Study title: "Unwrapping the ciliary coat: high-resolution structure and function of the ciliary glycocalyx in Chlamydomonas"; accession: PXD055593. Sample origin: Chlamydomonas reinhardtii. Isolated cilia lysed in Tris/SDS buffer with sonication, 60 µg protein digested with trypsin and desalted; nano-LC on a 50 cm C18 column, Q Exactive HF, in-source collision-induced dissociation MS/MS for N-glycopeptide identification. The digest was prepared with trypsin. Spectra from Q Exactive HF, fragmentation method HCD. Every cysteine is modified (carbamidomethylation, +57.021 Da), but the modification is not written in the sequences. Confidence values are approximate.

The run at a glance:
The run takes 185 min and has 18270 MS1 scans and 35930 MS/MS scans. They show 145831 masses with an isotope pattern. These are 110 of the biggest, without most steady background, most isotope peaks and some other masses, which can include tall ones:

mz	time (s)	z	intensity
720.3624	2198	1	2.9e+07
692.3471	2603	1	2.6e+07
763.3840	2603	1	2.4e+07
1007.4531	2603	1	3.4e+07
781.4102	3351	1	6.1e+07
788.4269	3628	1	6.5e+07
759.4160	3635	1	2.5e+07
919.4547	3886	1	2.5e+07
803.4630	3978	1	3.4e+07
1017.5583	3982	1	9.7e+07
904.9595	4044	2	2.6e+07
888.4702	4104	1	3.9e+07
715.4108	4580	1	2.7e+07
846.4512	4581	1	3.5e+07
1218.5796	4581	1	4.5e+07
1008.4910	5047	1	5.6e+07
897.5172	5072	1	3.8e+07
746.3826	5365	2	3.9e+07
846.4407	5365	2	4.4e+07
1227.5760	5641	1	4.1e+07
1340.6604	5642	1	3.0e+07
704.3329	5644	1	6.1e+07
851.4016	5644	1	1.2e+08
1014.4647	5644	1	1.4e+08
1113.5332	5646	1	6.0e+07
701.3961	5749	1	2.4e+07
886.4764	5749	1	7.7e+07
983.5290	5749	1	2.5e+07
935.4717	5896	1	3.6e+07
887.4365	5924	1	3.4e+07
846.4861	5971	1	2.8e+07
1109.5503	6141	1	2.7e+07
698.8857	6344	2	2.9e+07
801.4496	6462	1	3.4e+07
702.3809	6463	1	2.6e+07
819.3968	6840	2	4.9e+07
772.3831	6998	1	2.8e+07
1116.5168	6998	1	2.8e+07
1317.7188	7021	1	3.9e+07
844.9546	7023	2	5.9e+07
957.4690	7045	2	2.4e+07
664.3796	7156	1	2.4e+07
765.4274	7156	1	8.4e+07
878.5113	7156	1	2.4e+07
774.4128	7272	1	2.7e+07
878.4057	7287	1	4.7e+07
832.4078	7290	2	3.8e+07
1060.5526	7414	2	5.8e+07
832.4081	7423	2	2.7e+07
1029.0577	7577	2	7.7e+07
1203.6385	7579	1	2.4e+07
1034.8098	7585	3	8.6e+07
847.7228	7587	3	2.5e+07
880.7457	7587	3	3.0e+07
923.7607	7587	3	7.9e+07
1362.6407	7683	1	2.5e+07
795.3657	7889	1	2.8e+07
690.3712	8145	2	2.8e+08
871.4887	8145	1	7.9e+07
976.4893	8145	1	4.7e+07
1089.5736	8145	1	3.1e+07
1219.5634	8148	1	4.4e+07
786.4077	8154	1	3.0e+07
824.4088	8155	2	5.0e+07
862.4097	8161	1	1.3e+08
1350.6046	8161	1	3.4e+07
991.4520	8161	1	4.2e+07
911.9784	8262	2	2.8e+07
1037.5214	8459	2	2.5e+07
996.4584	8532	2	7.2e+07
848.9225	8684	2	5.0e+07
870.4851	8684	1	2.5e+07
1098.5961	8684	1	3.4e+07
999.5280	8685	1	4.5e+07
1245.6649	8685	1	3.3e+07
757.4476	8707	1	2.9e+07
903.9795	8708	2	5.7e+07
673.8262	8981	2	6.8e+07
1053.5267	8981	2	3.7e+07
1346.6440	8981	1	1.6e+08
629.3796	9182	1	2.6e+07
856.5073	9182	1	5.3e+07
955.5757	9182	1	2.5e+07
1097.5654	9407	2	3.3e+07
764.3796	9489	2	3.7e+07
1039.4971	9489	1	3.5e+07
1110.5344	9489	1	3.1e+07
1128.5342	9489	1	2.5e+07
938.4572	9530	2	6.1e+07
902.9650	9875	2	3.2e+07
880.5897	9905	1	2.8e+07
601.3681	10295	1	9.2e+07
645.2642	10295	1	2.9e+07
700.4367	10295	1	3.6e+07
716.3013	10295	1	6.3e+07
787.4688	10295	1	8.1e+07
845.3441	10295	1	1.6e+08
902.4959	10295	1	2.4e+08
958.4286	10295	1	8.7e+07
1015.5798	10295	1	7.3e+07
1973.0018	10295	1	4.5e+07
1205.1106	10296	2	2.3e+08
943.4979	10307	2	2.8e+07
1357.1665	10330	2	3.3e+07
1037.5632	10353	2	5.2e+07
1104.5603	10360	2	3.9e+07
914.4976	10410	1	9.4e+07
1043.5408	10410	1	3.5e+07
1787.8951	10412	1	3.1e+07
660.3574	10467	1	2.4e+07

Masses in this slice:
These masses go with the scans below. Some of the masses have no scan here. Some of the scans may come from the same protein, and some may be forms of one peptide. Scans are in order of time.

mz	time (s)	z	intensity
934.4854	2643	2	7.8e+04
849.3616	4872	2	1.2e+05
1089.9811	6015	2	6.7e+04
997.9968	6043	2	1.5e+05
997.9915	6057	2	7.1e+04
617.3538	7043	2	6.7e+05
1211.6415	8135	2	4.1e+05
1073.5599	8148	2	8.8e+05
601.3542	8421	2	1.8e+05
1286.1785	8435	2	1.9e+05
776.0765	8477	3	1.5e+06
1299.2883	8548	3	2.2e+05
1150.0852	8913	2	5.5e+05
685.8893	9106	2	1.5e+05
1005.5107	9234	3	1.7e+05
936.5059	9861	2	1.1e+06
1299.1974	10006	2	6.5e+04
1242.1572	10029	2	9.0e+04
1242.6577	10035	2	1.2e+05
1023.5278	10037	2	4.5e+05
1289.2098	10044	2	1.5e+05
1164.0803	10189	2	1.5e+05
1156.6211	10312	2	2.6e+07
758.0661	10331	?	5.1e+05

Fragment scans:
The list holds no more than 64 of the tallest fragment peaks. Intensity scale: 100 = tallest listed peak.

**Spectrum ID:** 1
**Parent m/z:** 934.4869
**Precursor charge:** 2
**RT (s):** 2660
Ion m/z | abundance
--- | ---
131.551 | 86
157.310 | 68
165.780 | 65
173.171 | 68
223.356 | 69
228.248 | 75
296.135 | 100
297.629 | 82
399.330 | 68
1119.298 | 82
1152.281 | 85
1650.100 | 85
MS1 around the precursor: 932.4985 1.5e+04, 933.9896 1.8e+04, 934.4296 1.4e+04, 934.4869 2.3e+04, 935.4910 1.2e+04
Shortlist: {"AHSSVRLDVFAPEHFR": 0.60}
Source protein: Uncharacterized protein (CHLRE_08g370150v5, A0A2K3DH75), if the peptide is right
Fragment assignments:
b(3) 296.135

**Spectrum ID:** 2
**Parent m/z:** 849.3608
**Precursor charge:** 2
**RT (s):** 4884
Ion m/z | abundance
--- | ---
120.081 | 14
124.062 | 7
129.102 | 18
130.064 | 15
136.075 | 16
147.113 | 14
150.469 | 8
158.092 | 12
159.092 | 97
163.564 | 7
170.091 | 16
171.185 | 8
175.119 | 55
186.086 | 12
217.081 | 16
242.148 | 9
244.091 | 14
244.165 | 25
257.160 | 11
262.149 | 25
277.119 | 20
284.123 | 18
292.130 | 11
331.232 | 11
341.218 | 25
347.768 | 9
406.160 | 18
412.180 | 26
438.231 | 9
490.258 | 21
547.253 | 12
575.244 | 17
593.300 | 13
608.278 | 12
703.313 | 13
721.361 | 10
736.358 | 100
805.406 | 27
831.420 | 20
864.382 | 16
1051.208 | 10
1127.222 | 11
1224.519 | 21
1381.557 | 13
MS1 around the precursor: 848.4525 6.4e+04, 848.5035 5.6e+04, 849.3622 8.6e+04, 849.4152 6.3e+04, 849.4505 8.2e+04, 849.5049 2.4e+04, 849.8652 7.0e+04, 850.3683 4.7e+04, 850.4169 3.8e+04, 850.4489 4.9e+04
Shortlist: {"SEWASSGEGMADVESR": 0.90}
Source protein: Uncharacterized protein (CHLRE_07g325751v5, A0A2K3DJH0)
Fragment assignments:
y(1)-NH3 158.092
immonium W 159.092
y(1) 175.119
b(2) 217.081
internal-GEG 244.091
y(2) 262.149
y(4) 490.258
y(8) 864.382
y(12) 1224.519

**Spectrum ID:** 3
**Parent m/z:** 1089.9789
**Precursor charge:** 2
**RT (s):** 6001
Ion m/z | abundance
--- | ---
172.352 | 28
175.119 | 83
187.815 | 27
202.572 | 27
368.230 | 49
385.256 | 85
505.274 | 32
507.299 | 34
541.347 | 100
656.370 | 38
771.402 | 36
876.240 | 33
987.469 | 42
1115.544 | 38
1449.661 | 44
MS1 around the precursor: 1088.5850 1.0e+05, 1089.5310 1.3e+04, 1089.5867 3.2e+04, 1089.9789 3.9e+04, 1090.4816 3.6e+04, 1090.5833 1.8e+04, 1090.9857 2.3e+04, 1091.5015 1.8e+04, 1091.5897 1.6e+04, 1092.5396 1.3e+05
Shortlist: {"SGGGGGGGGWGGGYGATDDDGVPLR": 0.90}
Source protein: Uncharacterized protein (CHLRE_03g204241v5, A0A2K3DZP0)
Fragment assignments:
y(1) 175.119
y(3)-NH3 368.230
y(3) 385.256
y(5) 541.347
y(6) 656.370
y(7) 771.402
y(9) 987.469
y(11) 1115.544
y(15) 1449.661

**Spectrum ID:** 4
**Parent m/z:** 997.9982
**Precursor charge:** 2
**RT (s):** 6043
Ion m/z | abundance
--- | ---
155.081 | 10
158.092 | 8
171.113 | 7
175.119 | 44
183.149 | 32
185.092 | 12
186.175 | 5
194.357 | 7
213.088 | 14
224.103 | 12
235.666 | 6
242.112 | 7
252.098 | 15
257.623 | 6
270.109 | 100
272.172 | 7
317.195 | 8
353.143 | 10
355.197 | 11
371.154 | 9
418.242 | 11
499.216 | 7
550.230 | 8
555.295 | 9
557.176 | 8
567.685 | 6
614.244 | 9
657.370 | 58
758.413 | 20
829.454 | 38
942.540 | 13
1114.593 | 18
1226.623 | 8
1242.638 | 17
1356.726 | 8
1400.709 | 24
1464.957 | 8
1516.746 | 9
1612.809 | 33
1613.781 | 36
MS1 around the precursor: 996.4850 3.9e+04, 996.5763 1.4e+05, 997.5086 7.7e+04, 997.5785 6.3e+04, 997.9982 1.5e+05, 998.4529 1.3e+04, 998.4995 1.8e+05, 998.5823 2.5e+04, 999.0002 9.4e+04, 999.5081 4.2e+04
Shortlist: {"DGPLPDGTQDGLATPAATAAR": 0.98}
Source protein: Uncharacterized protein (CHLRE_03g204241v5, A0A2K3DZP0)
Fragment assignments:
internal-GP 155.081
y(1)-NH3 158.092
internal-GL 171.113
y(1) 175.119
internal-PD-CO 185.092
internal-PD 213.088
a(3) 242.112
b(3)-H2O 252.098
b(3) 270.109
y(3) 317.195
internal-PDGT 371.154
y(4) 418.242
internal-PDGTQ 499.216
internal-PDGTQD 614.244
y(7) 657.370
y(8) 758.413
y(9) 829.454
y(10) 942.540
y(12) 1114.593
y(13) 1242.638
y(15) 1400.709
y(17) 1612.809

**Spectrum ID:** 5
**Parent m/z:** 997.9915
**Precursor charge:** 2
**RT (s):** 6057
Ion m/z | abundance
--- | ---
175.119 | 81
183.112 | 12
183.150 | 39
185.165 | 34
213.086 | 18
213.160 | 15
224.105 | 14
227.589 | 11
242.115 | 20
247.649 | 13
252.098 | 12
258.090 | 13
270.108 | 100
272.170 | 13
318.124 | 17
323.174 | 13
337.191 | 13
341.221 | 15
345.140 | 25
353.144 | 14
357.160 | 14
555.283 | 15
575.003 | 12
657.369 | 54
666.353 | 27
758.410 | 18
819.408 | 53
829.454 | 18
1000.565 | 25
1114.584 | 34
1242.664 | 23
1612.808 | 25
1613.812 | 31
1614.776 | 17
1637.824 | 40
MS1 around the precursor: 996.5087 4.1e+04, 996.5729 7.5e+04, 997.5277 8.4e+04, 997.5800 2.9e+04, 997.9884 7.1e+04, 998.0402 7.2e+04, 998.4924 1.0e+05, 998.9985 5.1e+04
Same precursor as scan 4 and at about the same time. Recurring here: that scan's b(3), y(1), y(7), y(8), y(9), y(12), y(13) and y(17).
Shortlist: {"DGPLPDGTQDGLATPAATAAR": 0.90}
Source protein: Uncharacterized protein (CHLRE_03g204241v5, A0A2K3DZP0)
Fragment assignments:
y(1) 175.119
internal-PD 213.086
a(3) 242.115
b(3)-H2O 252.098
b(3) 270.108
internal-TQD 345.140
y(7) 657.369
y(8) 758.410
y(9) 829.454
y(12) 1114.584
y(13) 1242.664
y(17) 1612.808
y(17) isotope 1613.812

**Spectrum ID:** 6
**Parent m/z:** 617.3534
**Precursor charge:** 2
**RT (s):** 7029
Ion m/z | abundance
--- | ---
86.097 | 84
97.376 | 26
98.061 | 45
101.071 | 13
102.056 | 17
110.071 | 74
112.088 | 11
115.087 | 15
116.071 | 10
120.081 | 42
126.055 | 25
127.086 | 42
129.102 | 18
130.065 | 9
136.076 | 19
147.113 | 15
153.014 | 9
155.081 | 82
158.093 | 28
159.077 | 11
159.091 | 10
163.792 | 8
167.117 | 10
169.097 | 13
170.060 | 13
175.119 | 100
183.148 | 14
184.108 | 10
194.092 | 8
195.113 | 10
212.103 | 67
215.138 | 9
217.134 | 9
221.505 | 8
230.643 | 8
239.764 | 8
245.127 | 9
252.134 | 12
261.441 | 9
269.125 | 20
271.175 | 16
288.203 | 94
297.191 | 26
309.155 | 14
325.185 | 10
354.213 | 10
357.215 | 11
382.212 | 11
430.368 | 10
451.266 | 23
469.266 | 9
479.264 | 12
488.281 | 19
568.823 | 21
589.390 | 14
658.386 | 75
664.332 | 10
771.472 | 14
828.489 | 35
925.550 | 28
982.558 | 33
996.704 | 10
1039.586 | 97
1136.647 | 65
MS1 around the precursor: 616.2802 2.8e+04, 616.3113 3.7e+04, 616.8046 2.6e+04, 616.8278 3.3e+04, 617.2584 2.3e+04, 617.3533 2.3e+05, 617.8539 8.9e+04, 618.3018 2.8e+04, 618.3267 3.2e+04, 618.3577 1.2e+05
Shortlist: {"PPGGPGLGIAELR": 0.99}
Source protein: Uncharacterized protein (CHLRE_07g325751v5, A0A2K3DJH0)
Fragment assignments:
immonium L/I 86.097
immonium E 102.056
immonium R-NH3 112.088
internal-PG-CO 127.086
internal-PG 155.081
y(1)-NH3 158.093
a(2) 167.117
y(1) 175.119
b(2) 195.113
internal-PGG 212.103
b(3) 252.134
internal-GGPG 269.125
y(2)-NH3 271.175
y(2) 288.203
b(4) 309.155
internal-GPGL 325.185
internal-PGGPGL 479.264
y(4) 488.281
y(12)^2 568.823
y(6) 658.386
y(7) 771.472
y(8) 828.489
y(9) 925.550
y(10) 982.558
y(11) 1039.586
y(12) 1136.647

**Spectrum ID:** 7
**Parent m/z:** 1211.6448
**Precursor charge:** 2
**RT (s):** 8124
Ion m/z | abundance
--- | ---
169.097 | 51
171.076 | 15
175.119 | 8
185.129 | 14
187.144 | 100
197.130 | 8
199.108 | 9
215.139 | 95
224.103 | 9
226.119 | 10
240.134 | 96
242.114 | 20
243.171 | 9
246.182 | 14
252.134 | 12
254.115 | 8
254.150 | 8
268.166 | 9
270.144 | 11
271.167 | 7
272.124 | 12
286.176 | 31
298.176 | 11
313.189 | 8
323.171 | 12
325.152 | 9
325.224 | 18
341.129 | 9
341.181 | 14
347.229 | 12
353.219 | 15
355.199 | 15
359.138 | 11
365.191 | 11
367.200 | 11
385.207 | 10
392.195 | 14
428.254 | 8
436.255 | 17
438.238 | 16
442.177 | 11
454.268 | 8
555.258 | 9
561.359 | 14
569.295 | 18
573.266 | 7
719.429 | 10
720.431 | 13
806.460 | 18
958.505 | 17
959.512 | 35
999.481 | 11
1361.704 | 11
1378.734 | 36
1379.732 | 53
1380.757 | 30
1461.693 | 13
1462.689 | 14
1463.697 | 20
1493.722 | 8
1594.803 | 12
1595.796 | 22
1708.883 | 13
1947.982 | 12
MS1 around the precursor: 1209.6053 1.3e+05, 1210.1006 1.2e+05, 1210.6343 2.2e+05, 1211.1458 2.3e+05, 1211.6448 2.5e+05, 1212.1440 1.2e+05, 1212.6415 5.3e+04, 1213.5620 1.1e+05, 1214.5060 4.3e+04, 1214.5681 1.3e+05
Shortlist: {"TLASTPAALTDPTCTLSGTTLTVK selected as M+2": 0.90}
Source protein: Uncharacterized protein (CHLRE_18g750047v5, A0A2K3CNK7)
Fragment assignments:
a(2) 187.144
b(2)-H2O 197.130
b(2) 215.139
internal-PAA 240.134
y(2) 246.182
internal-TPA-H2O 252.134
b(3)-H2O 268.166
internal-TPA 270.144
b(3) 286.176
internal-PTC-H2O 341.129
internal-TPAA 341.181
y(3) 347.229
internal-PAAL 353.219
b(4)-H2O 355.199
internal-PTC 359.138
internal-PAALT 454.268
y(5) 561.359
internal-PAALTD 569.295
internal-PTCTL 573.266
y(7) 719.429
y(7) isotope 720.431
y(8) 806.460
y(13)-NH3 1361.704
y(13) 1378.734
y(13) isotope 1379.732
y(15) 1594.803
y(15) isotope 1595.796

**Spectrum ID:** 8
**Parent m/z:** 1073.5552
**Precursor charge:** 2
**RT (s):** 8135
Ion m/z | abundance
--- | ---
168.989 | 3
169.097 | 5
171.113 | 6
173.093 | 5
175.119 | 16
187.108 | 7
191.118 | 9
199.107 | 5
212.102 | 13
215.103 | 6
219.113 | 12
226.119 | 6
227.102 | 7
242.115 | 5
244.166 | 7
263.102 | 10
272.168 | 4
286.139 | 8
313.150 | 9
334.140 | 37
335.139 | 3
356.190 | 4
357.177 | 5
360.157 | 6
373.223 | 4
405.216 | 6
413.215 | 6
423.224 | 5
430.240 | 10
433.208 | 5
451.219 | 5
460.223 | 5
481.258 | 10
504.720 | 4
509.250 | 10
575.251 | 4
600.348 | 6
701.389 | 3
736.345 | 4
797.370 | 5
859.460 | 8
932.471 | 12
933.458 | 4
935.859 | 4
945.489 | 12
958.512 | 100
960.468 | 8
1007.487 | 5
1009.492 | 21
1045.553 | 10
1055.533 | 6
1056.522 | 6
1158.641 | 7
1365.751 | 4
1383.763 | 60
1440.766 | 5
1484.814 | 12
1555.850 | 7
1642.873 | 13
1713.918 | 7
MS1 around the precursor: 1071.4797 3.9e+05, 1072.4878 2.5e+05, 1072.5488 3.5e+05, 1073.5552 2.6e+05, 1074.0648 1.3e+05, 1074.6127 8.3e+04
Shortlist: {"AFDVASATPQSIVSATAVGPTR": 0.90}
Source protein: Uncharacterized protein (CHLRE_18g750047v5, A0A2K3CNK7)
Fragment assignments:
y(1) 175.119
a(2) 191.118
b(2) 219.113
internal-DVA 286.139
internal-PQS 313.150
b(3) 334.140
y(3)-NH3 356.190
internal-SATP 357.177
y(3) 373.223
a(4) 405.216
y(4)-NH3 413.215
y(4) 430.240
b(4) 433.208
y(6) 600.348
y(7) 701.389
y(9) 859.460
y(12) 1158.641
y(14)-H2O 1365.751
y(14) 1383.763
y(15) 1484.814
y(16) 1555.850
y(17) 1642.873
y(18) 1713.918

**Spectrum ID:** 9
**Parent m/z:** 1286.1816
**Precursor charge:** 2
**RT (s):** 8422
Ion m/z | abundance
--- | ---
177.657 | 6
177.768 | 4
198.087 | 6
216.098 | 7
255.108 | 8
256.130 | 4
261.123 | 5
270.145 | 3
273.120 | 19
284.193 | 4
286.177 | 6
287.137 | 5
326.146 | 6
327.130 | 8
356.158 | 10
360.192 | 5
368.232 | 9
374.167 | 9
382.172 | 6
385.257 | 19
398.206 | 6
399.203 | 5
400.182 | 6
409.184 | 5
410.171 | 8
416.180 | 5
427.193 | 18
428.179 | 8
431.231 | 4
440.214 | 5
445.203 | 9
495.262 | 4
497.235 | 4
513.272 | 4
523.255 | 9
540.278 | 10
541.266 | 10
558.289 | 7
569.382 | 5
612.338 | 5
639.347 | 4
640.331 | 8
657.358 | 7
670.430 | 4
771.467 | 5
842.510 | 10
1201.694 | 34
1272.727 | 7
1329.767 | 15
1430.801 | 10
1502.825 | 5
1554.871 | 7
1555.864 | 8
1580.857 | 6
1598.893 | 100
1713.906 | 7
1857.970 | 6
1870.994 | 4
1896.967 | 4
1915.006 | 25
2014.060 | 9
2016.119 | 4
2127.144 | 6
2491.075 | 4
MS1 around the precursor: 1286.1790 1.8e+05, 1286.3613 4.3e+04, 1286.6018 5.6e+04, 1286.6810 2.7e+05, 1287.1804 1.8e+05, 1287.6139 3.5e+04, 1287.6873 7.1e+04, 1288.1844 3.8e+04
Shortlist: {"TGNTALVGGSDPATGAPYVATTALPIR": 0.99}
Source protein: Uncharacterized protein (CHLRE_18g750047v5, A0A2K3CNK7)
Fragment assignments:
internal-NT-H2O 198.087
internal-NT 216.098
b(3)-H2O 255.108
internal-PY 261.123
internal-PAT 270.145
b(3) 273.120
internal-TAL 286.177
internal-NTA 287.137
b(4)-H2O 356.158
internal-PYV 360.192
y(3)-NH3 368.232
b(4) 374.167
y(3) 385.257
internal-PATGA 398.206
b(5)-H2O 427.193
b(5)-NH3 428.179
internal-APYV 431.231
b(5) 445.203
b(6)-H2O 540.278
b(6)-NH3 541.266
b(6) 558.289
y(5) 569.382
b(7)-H2O 639.347
b(7)-NH3 640.331
b(7) 657.358
y(6) 670.430
y(7) 771.467
y(8) 842.510
y(11) 1201.694
y(12) 1272.727
y(13) 1329.767
y(14) 1430.801
y(16) 1598.893
y(17) 1713.906
y(19) 1857.970
y(20)-H2O 1896.967
y(20) 1915.006
y(21) 2014.060
y(22) 2127.144

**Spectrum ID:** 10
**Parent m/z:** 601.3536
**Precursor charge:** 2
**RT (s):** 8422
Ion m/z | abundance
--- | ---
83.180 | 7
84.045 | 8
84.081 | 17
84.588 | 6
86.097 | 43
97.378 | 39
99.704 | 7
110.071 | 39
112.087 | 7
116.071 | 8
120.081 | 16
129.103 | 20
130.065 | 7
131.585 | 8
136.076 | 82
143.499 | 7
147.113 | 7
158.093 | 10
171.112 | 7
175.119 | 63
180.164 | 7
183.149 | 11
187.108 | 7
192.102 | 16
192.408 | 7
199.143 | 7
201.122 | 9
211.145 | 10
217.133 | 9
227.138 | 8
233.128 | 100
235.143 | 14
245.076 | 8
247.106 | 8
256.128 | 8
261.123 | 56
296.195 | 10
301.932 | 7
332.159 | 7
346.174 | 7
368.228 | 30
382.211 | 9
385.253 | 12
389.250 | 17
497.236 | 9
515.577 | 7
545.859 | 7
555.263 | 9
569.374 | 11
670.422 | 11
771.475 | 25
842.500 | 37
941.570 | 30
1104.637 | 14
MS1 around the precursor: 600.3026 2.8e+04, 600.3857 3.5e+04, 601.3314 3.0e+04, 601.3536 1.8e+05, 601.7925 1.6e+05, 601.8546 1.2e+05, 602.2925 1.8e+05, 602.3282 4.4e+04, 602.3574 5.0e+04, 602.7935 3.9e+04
Against scan 9, the neutral mass is about 1369.66 Da lighter. Recurring here: that scan's y(3), y(5), y(6), y(7) and y(8).
Shortlist: {"PYVATTALPIR": 0.99}
Source protein: Uncharacterized protein (CHLRE_18g750047v5, A0A2K3CNK7)
Fragment assignments:
immonium L/I 86.097
immonium R-NH3 112.087
immonium Y 136.076
y(1)-NH3 158.093
internal-VA 171.112
y(1) 175.119
internal-LP-CO 183.149
internal-LP 211.145
a(2) 233.128
b(2) 261.123
y(3)-NH3 368.228
y(3) 385.253
y(5) 569.374
y(6) 670.422
y(7) 771.475
y(8) 842.500
y(9) 941.570
y(10) 1104.637

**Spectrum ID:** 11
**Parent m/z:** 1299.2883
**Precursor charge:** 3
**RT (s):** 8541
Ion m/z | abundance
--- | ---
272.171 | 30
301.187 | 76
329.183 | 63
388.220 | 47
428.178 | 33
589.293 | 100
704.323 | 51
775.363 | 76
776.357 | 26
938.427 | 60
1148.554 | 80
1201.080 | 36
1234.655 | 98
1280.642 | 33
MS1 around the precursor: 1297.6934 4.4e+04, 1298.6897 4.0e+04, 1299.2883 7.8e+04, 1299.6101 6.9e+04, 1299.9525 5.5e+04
Shortlist: {"LSGAIYDAGDAVDIPDTNAGLN(+0.98)GATATSNPLYADSNSGPK selected as M+1": 0.25, "LSGAIYDAGDAVDIPDTNAGLNGATATSNPLYADSNSGPK selected as M+2": 0.20, "LSGAIYDAGDAVDIPDTN(+0.98)AGLNGATATSNPLYADSNSGPK selected as M+1": 0.05}
Either deamidation, or the instrument picked a heavier isotope.
Source protein: Uncharacterized protein (CHLRE_18g750047v5, A0A2K3CNK7), if the peptide is right
Fragment assignments, taking the likeliest candidate:
y(3) 301.187
b(4) 329.183
y(4) 388.220
internal-PDTN 428.178
y(6) 589.293
y(7) 704.323
y(8) 775.363
y(9) 938.427
y(11) 1148.554

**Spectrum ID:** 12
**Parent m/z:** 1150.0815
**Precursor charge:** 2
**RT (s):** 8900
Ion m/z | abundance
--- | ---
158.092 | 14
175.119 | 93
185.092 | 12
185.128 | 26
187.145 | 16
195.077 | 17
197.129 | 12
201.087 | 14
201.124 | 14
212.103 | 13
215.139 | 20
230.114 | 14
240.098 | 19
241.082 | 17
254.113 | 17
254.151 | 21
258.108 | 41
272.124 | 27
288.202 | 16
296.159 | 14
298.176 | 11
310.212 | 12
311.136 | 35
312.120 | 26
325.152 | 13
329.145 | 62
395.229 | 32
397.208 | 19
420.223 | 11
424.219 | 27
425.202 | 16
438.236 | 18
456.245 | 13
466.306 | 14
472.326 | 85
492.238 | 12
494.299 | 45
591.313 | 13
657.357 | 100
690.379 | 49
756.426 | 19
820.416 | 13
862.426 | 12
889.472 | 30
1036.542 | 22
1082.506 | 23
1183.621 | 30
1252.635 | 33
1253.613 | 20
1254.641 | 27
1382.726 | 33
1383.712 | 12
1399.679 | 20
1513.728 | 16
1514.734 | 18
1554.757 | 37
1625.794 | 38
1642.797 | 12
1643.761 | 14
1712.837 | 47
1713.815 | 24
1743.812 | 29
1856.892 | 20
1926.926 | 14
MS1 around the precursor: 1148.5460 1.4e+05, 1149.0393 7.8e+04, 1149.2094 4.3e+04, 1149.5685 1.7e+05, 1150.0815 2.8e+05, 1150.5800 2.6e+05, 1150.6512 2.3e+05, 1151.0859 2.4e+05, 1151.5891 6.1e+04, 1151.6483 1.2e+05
Shortlist: {"LASTTLSAGDQAFFGSGTDAILR": 0.99}
Source protein: Uncharacterized protein (CHLRE_18g750047v5, A0A2K3CNK7)
Fragment assignments:
y(1)-NH3 158.092
y(1) 175.119
b(2) 185.128
b(3)-H2O 254.151
y(2) 288.202
b(5)-H2O 456.245
y(4) 472.326
y(9) 889.472
y(10) 1036.542
y(11) 1183.621
y(12) 1254.641
y(13) 1382.726
b(16) 1554.757
y(16) 1625.794
b(18) 1712.837
y(19) 1926.926
Probable co-eluting peptide: QEALLTENFGLGYGDVVTSER, 2+, precursor 1149.57. Ions: b(2) 258.108, b(3) 329.145, y(4) 492.238, y(5) 591.313, y(6) 690.379, y(8) 862.426, y(10) 1082.506, y(13) 1399.679, y(14) 1513.728, y(16) 1743.812, y(17) 1856.892

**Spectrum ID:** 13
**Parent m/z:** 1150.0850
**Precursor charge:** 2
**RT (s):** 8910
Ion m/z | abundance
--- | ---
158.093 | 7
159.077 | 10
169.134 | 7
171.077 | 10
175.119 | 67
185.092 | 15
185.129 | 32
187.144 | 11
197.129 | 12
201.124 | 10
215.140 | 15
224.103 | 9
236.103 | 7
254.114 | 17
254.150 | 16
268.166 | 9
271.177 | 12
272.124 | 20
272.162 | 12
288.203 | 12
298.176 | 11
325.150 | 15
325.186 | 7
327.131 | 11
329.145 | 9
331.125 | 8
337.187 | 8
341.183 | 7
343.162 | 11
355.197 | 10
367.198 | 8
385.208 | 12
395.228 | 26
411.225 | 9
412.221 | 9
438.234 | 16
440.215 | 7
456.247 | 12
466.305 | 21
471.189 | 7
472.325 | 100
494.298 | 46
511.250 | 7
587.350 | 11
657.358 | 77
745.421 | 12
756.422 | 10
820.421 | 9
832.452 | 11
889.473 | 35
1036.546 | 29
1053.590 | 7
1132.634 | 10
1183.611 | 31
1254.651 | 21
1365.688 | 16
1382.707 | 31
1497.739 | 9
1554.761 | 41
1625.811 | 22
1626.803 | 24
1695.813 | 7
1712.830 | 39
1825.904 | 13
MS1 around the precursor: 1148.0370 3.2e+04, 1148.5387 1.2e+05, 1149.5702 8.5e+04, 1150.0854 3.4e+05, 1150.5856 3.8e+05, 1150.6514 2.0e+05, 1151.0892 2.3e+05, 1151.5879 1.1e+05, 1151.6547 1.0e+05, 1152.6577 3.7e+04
The same precursor as scan 12 and at about the same time. Recurring here: that scan's y(2), y(4), y(9), y(10), y(11), y(12), y(13) and y(16).
Shortlist: {"LASTTLSAGDQAFFGSGTDAILR": 0.99}
Source protein: Uncharacterized protein (CHLRE_18g750047v5, A0A2K3CNK7)
Fragment assignments:
y(1)-NH3 158.093
internal-AS 159.077
y(1) 175.119
b(2) 185.129
internal-TL-CO 187.144
internal-TL-H2O 197.129
internal-LS 201.124
internal-TL 215.140
b(3)-H2O 254.150
y(2)-NH3 271.177
b(3) 272.162
y(2) 288.203
internal-SAGD 331.125
b(4)-H2O 355.197
b(5)-H2O 456.247
y(4) 472.325
b(6) 587.350
b(8) 745.421
y(8) 832.452
y(9) 889.473
y(10) 1036.546
y(11) 1183.611
y(12) 1254.651
y(13)-NH3 1365.688
y(13) 1382.707
y(14) 1497.739
b(16) 1554.761
y(16) 1625.811
y(16) isotope 1626.803
b(18)-NH3 1695.813
b(18) 1712.830
y(18) 1825.904

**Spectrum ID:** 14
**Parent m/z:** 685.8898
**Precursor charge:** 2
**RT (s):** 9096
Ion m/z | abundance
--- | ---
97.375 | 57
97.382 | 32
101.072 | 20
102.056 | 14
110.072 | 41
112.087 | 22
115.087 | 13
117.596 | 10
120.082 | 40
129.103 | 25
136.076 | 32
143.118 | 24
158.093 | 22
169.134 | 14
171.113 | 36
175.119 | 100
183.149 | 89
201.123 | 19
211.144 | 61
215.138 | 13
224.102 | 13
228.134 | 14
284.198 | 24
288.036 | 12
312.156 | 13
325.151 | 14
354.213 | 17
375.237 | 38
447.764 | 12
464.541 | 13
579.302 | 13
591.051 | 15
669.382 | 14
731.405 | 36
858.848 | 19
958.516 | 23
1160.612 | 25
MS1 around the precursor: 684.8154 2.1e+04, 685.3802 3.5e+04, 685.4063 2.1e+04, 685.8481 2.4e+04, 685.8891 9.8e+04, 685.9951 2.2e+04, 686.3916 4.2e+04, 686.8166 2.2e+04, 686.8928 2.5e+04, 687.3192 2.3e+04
Shortlist: {"PLTTNIAIGDTVR": 0.65}
Source protein: Uncharacterized protein (CHLRE_18g750047v5, A0A2K3CNK7), if the peptide is right
Fragment assignments:
immonium R-NH3 112.087
internal-IG-CO 143.118
y(1)-NH3 158.093
internal-IG 171.113
y(1) 175.119
a(2) 183.149
internal-TV 201.123
b(2) 211.144
internal-LT 215.138
internal-NI 228.134
a(3) 284.198
y(3) 375.237
y(7) 731.405
y(9) 958.516
y(11) 1160.612

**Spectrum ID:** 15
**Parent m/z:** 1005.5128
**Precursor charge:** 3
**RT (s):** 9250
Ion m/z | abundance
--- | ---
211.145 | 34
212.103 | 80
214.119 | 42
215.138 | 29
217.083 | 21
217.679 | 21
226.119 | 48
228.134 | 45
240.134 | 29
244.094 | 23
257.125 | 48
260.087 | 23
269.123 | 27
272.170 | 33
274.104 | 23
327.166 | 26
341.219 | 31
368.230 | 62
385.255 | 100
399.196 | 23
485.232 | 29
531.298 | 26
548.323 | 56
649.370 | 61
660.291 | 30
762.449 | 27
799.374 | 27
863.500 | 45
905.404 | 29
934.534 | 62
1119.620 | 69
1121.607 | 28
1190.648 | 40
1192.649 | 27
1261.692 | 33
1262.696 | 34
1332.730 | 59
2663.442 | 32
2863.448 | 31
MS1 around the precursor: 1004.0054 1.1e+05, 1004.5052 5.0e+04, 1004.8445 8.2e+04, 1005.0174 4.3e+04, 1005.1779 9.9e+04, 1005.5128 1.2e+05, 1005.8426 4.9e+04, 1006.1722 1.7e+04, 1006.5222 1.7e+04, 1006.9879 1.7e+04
Shortlist: {"LSGDGTSGTFASGDTVNIAAANAATLTYPLR selected as M+2": 0.85}
Source protein: Uncharacterized protein (CHLRE_18g750047v5, A0A2K3CNK7)
Fragment assignments:
internal-PL 211.145
internal-VN 214.119
internal-TL 215.138
internal-DT 217.083
internal-NI 228.134
b(3)-H2O 240.134
internal-AAN 257.125
internal-SGD 260.087
internal-DGT 274.104
y(3)-NH3 368.230
y(3) 385.255
y(4)-NH3 531.298
y(4) 548.323
y(5) 649.370
y(6) 762.449
y(7) 863.500
b(10)-H2O 905.404
y(8) 934.534
y(10) 1119.620
y(11) 1190.648
y(12) 1261.692
y(12) isotope 1262.696
y(13) 1332.730

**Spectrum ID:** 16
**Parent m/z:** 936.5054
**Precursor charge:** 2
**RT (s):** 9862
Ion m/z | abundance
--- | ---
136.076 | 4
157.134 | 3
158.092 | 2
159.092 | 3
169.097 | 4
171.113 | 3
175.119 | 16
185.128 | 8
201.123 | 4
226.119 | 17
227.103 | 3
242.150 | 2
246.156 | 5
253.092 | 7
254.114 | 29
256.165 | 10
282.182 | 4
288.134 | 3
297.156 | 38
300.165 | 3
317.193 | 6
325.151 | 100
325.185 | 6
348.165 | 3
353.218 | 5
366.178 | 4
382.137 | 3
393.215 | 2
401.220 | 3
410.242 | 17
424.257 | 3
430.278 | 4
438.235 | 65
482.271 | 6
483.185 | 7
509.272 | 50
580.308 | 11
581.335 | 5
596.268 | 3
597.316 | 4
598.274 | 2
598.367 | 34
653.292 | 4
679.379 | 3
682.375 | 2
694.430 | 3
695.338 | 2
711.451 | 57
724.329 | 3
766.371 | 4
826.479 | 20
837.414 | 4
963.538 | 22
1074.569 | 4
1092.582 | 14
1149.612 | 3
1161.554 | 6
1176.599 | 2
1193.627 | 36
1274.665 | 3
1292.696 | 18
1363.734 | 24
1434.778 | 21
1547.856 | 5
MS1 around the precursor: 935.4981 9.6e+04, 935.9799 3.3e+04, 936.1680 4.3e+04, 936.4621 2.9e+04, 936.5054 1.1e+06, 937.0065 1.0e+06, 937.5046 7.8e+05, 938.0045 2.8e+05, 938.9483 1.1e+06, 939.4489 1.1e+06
Shortlist: {"(-17.03)-QAAALAAVTEHDLPALAAR": 0.99}
Source protein: Uncharacterized protein (CHLRE_07g325751v5, A0A2K3DJH0)
Fragment assignments:
internal-AL-CO 157.134
y(1)-NH3 158.092
internal-PA 169.097
internal-AV 171.113
y(1) 175.119
internal-AL 185.128
internal-VT 201.123
a(3) 226.119
internal-AAV 242.150
y(2) 246.156
internal-HD 253.092
b(3) 254.114
internal-AAL 256.165
internal-LPA 282.182
a(4) 297.156
y(3)-NH3 300.165
y(3) 317.193
b(4) 325.151
internal-PALA 353.218
internal-HDL 366.178
internal-EHD 382.137
a(5) 410.242
internal-PALAA 424.257
y(4) 430.278
b(5) 438.235
y(9)^2 482.271
internal-TEHD 483.185
b(6) 509.272
b(7) 580.308
y(6)-NH3 581.335
y(11)^2 597.316
y(6) 598.367
b(8) 679.379
y(13)^2 682.375
y(7)-NH3 694.430
y(7) 711.451
y(8) 826.479
y(9) 963.538
y(10)-H2O 1074.569
y(10) 1092.582
b(12) 1161.554
y(11)-NH3 1176.599
y(11) 1193.627
y(12) 1292.696
y(13) 1363.734
y(14) 1434.778
y(15) 1547.856

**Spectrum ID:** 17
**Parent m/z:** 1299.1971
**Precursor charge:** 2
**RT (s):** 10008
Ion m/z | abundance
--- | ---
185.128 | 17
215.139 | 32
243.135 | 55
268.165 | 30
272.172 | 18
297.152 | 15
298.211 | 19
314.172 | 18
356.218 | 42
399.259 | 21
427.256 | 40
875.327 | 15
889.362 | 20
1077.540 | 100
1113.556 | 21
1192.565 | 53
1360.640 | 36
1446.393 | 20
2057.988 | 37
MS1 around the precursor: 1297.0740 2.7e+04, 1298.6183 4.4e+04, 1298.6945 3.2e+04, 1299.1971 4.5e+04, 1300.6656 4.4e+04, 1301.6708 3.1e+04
Shortlist: {"LELALPAVTTINPAN(+0.98)GCPSSLTLSR selected as M+1": 0.90}
Source protein: Uncharacterized protein (CHLRE_18g750047v5, A0A2K3CNK7)
Fragment assignments:
internal-LA 185.128
a(2) 215.139
b(2) 243.135
internal-PAV 268.165
internal-LAL 298.211
internal-ELA 314.172
b(3) 356.218
a(4) 399.259
b(4) 427.256
y(10) 1077.540
y(11) 1192.565

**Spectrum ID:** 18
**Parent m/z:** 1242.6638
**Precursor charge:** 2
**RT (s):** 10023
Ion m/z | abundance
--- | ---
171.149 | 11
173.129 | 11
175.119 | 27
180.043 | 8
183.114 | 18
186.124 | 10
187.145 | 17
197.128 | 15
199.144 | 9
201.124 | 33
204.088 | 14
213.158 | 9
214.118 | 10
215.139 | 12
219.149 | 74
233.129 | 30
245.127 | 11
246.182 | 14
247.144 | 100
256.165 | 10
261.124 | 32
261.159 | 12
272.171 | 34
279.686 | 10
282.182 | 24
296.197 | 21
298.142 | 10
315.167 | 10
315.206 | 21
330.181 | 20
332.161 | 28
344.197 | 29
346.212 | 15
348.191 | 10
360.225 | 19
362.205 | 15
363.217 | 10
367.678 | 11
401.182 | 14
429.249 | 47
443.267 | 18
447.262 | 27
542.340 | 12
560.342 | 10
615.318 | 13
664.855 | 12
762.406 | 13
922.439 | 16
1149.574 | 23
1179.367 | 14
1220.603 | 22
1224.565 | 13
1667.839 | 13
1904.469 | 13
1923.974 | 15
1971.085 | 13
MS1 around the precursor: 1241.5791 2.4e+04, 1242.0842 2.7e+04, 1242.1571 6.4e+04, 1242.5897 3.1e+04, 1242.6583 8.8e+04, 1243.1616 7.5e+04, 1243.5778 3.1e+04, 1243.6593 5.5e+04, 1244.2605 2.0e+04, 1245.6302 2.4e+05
Shortlist: {"FVVTLPYASTLAAGAVCSDTVNVK selected as M+1": 0.90}
Source protein: Uncharacterized protein (CHLRE_18g750047v5, A0A2K3CNK7)
Fragment assignments:
a(2) 219.149
y(2) 246.182
b(2) 247.144
internal-LAA 256.165
internal-TVN 315.167
internal-PYA 332.161
b(3) 346.212
y(3) 360.225
b(4)-H2O 429.249
b(4) 447.262
b(5)-H2O 542.340
b(5) 560.342
y(7) 762.406
y(8) 922.439
y(11) 1149.574
y(12) 1220.603
b(19) 1923.974

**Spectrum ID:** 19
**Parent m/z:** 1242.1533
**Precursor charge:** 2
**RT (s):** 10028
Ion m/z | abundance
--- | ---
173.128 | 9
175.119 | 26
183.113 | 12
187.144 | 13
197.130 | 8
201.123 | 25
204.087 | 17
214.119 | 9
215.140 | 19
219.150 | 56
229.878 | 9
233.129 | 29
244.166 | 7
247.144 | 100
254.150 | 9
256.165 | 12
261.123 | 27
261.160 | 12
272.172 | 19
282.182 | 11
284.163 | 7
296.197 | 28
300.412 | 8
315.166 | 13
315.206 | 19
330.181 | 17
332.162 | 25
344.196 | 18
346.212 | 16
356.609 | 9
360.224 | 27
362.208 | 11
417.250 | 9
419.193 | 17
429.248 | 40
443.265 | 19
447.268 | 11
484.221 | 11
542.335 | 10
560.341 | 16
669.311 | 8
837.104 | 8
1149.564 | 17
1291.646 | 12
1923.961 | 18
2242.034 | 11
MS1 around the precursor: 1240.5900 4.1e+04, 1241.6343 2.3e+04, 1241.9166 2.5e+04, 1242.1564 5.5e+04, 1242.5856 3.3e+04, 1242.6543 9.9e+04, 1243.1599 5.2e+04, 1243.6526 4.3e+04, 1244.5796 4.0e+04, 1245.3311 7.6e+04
Shortlist: {"FVVTLPYASTLAAGAVCSDTVNVK": 0.90}
Source protein: Uncharacterized protein (CHLRE_18g750047v5, A0A2K3CNK7)
Fragment assignments:
a(2) 219.150
b(2) 247.144
internal-LAA 256.165
internal-TVN 315.166
internal-PYA 332.162
b(3) 346.212
y(3) 360.224
internal-PYAS 419.193
b(4)-H2O 429.248
b(4) 447.268
b(5)-H2O 542.335
b(5) 560.341
y(11) 1149.564
y(13) 1291.646
b(19) 1923.961

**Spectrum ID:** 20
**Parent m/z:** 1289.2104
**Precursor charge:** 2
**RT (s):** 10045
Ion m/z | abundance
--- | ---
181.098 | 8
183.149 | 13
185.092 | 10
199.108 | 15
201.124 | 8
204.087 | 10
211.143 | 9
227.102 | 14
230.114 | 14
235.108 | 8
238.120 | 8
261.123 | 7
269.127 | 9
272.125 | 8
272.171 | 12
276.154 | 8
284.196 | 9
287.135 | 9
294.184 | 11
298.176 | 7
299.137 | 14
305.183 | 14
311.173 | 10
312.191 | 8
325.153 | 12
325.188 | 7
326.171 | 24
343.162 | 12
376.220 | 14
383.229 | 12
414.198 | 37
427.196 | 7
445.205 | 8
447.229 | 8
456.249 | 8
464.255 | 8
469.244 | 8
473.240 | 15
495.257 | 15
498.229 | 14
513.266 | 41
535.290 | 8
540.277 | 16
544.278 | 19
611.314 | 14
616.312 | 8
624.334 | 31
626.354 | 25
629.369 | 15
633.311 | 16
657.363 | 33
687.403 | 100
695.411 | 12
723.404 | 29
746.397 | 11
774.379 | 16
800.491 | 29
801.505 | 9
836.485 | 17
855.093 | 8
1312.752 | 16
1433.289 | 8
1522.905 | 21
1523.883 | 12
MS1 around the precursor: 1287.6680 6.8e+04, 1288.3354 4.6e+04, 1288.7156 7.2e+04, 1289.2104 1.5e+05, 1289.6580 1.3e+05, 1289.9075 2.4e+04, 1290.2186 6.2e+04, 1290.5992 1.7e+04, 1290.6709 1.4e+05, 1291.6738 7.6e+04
Shortlist: {"LGTGASAAYYVPLPSSAAVIPTIASAK selected as M+1": 0.60}
Source protein: Uncharacterized protein (CHLRE_18g750047v5, A0A2K3CNK7), if the peptide is right
Fragment assignments:
y(2)-NH3 201.124
internal-TGA 230.114
internal-PSS 272.125
internal-AVI 284.196
internal-GTGA 287.135
internal-IPT-H2O 294.184
internal-LPS 298.176
y(3) 305.183
b(4)-H2O 311.173
internal-IPT 312.191
internal-PSSA 343.162
y(4) 376.220
internal-PTIA 383.229
internal-PSSAA 414.198
b(6)-H2O 469.244
internal-PSSAAV 513.266
b(7)-H2O 540.277
b(8)-H2O 611.314
y(7) 687.403
b(9)-H2O 774.379
y(8) 800.491
y(14) 1312.752

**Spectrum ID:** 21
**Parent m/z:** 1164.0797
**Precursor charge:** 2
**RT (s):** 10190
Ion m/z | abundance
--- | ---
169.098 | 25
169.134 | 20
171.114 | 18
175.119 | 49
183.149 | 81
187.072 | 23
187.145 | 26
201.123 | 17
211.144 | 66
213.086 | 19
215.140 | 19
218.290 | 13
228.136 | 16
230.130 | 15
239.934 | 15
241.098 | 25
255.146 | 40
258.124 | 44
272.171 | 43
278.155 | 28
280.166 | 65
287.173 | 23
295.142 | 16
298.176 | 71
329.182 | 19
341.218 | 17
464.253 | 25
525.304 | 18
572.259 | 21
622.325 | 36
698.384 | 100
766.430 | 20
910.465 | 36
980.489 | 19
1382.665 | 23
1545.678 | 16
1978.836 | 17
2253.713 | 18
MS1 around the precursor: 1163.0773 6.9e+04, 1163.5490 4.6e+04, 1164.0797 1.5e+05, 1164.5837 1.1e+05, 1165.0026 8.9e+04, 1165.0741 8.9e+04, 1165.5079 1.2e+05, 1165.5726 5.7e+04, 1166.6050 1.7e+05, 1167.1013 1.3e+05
Shortlist: {"WAPLSAGVYSLDSATWGTSVMK": 0.90}
Source protein: Uncharacterized protein (CHLRE_18g750047v5, A0A2K3CNK7)
Fragment assignments:
a(2) 230.130
b(2) 258.124
y(2) 278.155
y(4) 464.253
y(6) 622.325
y(9) 980.489
y(13) 1382.665

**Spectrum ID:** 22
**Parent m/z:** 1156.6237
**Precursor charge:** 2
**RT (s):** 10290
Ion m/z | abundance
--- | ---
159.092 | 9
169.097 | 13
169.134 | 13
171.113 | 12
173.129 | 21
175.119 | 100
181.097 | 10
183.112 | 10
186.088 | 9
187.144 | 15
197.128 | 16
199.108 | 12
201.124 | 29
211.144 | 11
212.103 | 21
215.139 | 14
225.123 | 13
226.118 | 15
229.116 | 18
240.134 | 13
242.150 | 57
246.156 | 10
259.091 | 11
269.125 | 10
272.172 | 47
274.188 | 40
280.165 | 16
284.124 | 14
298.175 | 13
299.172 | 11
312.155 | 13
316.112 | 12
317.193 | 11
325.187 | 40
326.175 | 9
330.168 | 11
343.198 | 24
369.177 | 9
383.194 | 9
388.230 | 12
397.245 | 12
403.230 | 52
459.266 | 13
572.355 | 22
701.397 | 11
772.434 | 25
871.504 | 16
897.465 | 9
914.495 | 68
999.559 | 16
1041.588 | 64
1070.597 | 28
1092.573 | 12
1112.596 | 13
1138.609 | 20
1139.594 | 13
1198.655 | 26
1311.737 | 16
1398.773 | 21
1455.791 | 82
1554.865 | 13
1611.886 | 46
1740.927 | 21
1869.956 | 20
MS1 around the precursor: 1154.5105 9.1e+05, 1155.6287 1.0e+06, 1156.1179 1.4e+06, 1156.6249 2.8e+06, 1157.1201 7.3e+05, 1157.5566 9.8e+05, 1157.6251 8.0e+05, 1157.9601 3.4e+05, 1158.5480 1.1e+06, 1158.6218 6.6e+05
Shortlist: {"LQTVEEGVGSLQAQVAELAAAAR selected as M+1": 0.99}
Source protein: Uncharacterized protein (CHLRE_07g325751v5, A0A2K3DJH0)
Fragment assignments:
internal-VA 171.113
internal-TV-CO 173.129
y(1) 175.119
internal-TV-H2O 183.112
internal-TV 201.124
b(2)-NH3 225.123
internal-VE 229.116
b(2) 242.150
y(2) 246.156
internal-EE 259.091
internal-AQV 299.172
internal-TVE-H2O 312.155
internal-EEG 316.112
y(3) 317.193
b(3)-H2O 325.187
b(3)-NH3 326.175
internal-TVE 330.168
b(3) 343.198
y(4) 388.230
y(5) 459.266
y(6) 572.355
y(7) 701.397
y(8) 772.434
y(9) 871.504
y(10) 999.559
y(11) 1070.597
y(12) 1198.655
y(13) 1311.737
y(14) 1398.773
y(15) 1455.791
y(16) 1554.865
y(17) 1611.886
y(18) 1740.927
y(19) 1869.956

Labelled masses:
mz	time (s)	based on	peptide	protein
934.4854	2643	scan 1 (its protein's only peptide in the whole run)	AHSSVRLDVFAPEHFR (uncertain)	Uncharacterized protein (A0A2K3DH75), if the peptide is right (rests on one peptide)
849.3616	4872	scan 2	SEWASSGEGMADVESR	Uncharacterized protein (A0A2K3DJH0)
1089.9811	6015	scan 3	SGGGGGGGGWGGGYGATDDDGVPLR	Uncharacterized protein (A0A2K3DZP0)
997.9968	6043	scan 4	DGPLPDGTQDGLATPAATAAR	Uncharacterized protein (A0A2K3DZP0)
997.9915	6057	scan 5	DGPLPDGTQDGLATPAATAAR	Uncharacterized protein (A0A2K3DZP0)
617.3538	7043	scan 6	PPGGPGLGIAELR	Uncharacterized protein (A0A2K3DJH0)
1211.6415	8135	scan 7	TLASTPAALTDPTCTLSGTTLTVK selected as M+2	Uncharacterized protein (A0A2K3CNK7)
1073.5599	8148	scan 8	AFDVASATPQSIVSATAVGPTR	Uncharacterized protein (A0A2K3CNK7)
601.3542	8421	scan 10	PYVATTALPIR	Uncharacterized protein (A0A2K3CNK7)
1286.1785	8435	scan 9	TGNTALVGGSDPATGAPYVATTALPIR	Uncharacterized protein (A0A2K3CNK7)
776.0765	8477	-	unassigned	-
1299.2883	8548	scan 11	LSGAIYDAGDAVDIPDTNAGLN(+0.98)GATATSNPLYADSNSGPK selected as M+1 (only a guess)	Uncharacterized protein (A0A2K3CNK7), if the peptide is right
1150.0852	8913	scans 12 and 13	LASTTLSAGDQAFFGSGTDAILR	Uncharacterized protein (A0A2K3CNK7)
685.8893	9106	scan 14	PLTTNIAIGDTVR (uncertain)	Uncharacterized protein (A0A2K3CNK7), if the peptide is right
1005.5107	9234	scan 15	LSGDGTSGTFASGDTVNIAAANAATLTYPLR selected as M+2	Uncharacterized protein (A0A2K3CNK7)
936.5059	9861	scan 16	(-17.03)-QAAALAAVTEHDLPALAAR	Uncharacterized protein (A0A2K3DJH0)
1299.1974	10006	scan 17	LELALPAVTTINPAN(+0.98)GCPSSLTLSR selected as M+1	Uncharacterized protein (A0A2K3CNK7)
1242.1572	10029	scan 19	FVVTLPYASTLAAGAVCSDTVNVK	Uncharacterized protein (A0A2K3CNK7)
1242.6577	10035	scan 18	FVVTLPYASTLAAGAVCSDTVNVK selected as M+1	Uncharacterized protein (A0A2K3CNK7)
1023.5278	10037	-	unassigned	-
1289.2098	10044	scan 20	LGTGASAAYYVPLPSSAAVIPTIASAK selected as M+1 (uncertain)	Uncharacterized protein (A0A2K3CNK7), if the peptide is right
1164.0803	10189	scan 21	WAPLSAGVYSLDSATWGTSVMK	Uncharacterized protein (A0A2K3CNK7)
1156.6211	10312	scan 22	LQTVEEGVGSLQAQVAELAAAAR selected as M+1	Uncharacterized protein (A0A2K3DJH0)
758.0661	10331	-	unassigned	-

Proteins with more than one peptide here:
- Scans 2, 6, 16 and 22: 4 peptides of Uncharacterized protein (CHLRE_07g325751v5, A0A2K3DJH0). These scans cover residues 119-134, 405-427, 459-477 and 658-670 of its 754 residues.
- Scans 3, 4 and 5: 2 peptides of Uncharacterized protein (CHLRE_03g204241v5, A0A2K3DZP0). These scans cover residues 301-325 and 389-409 of its 854 residues.
- Scans 7, 8, 9, 10, 12, 13, 15, 17, 18, 19 and 21: 9 peptides of Uncharacterized protein (CHLRE_18g750047v5, A0A2K3CNK7). These scans cover residues 1866-1889, 1943-1964, 2626-2672, 3042-3088, 3183-3213 and 3551-3577 of its 4534 residues. Scans 11, 14 and 20 may belong here too.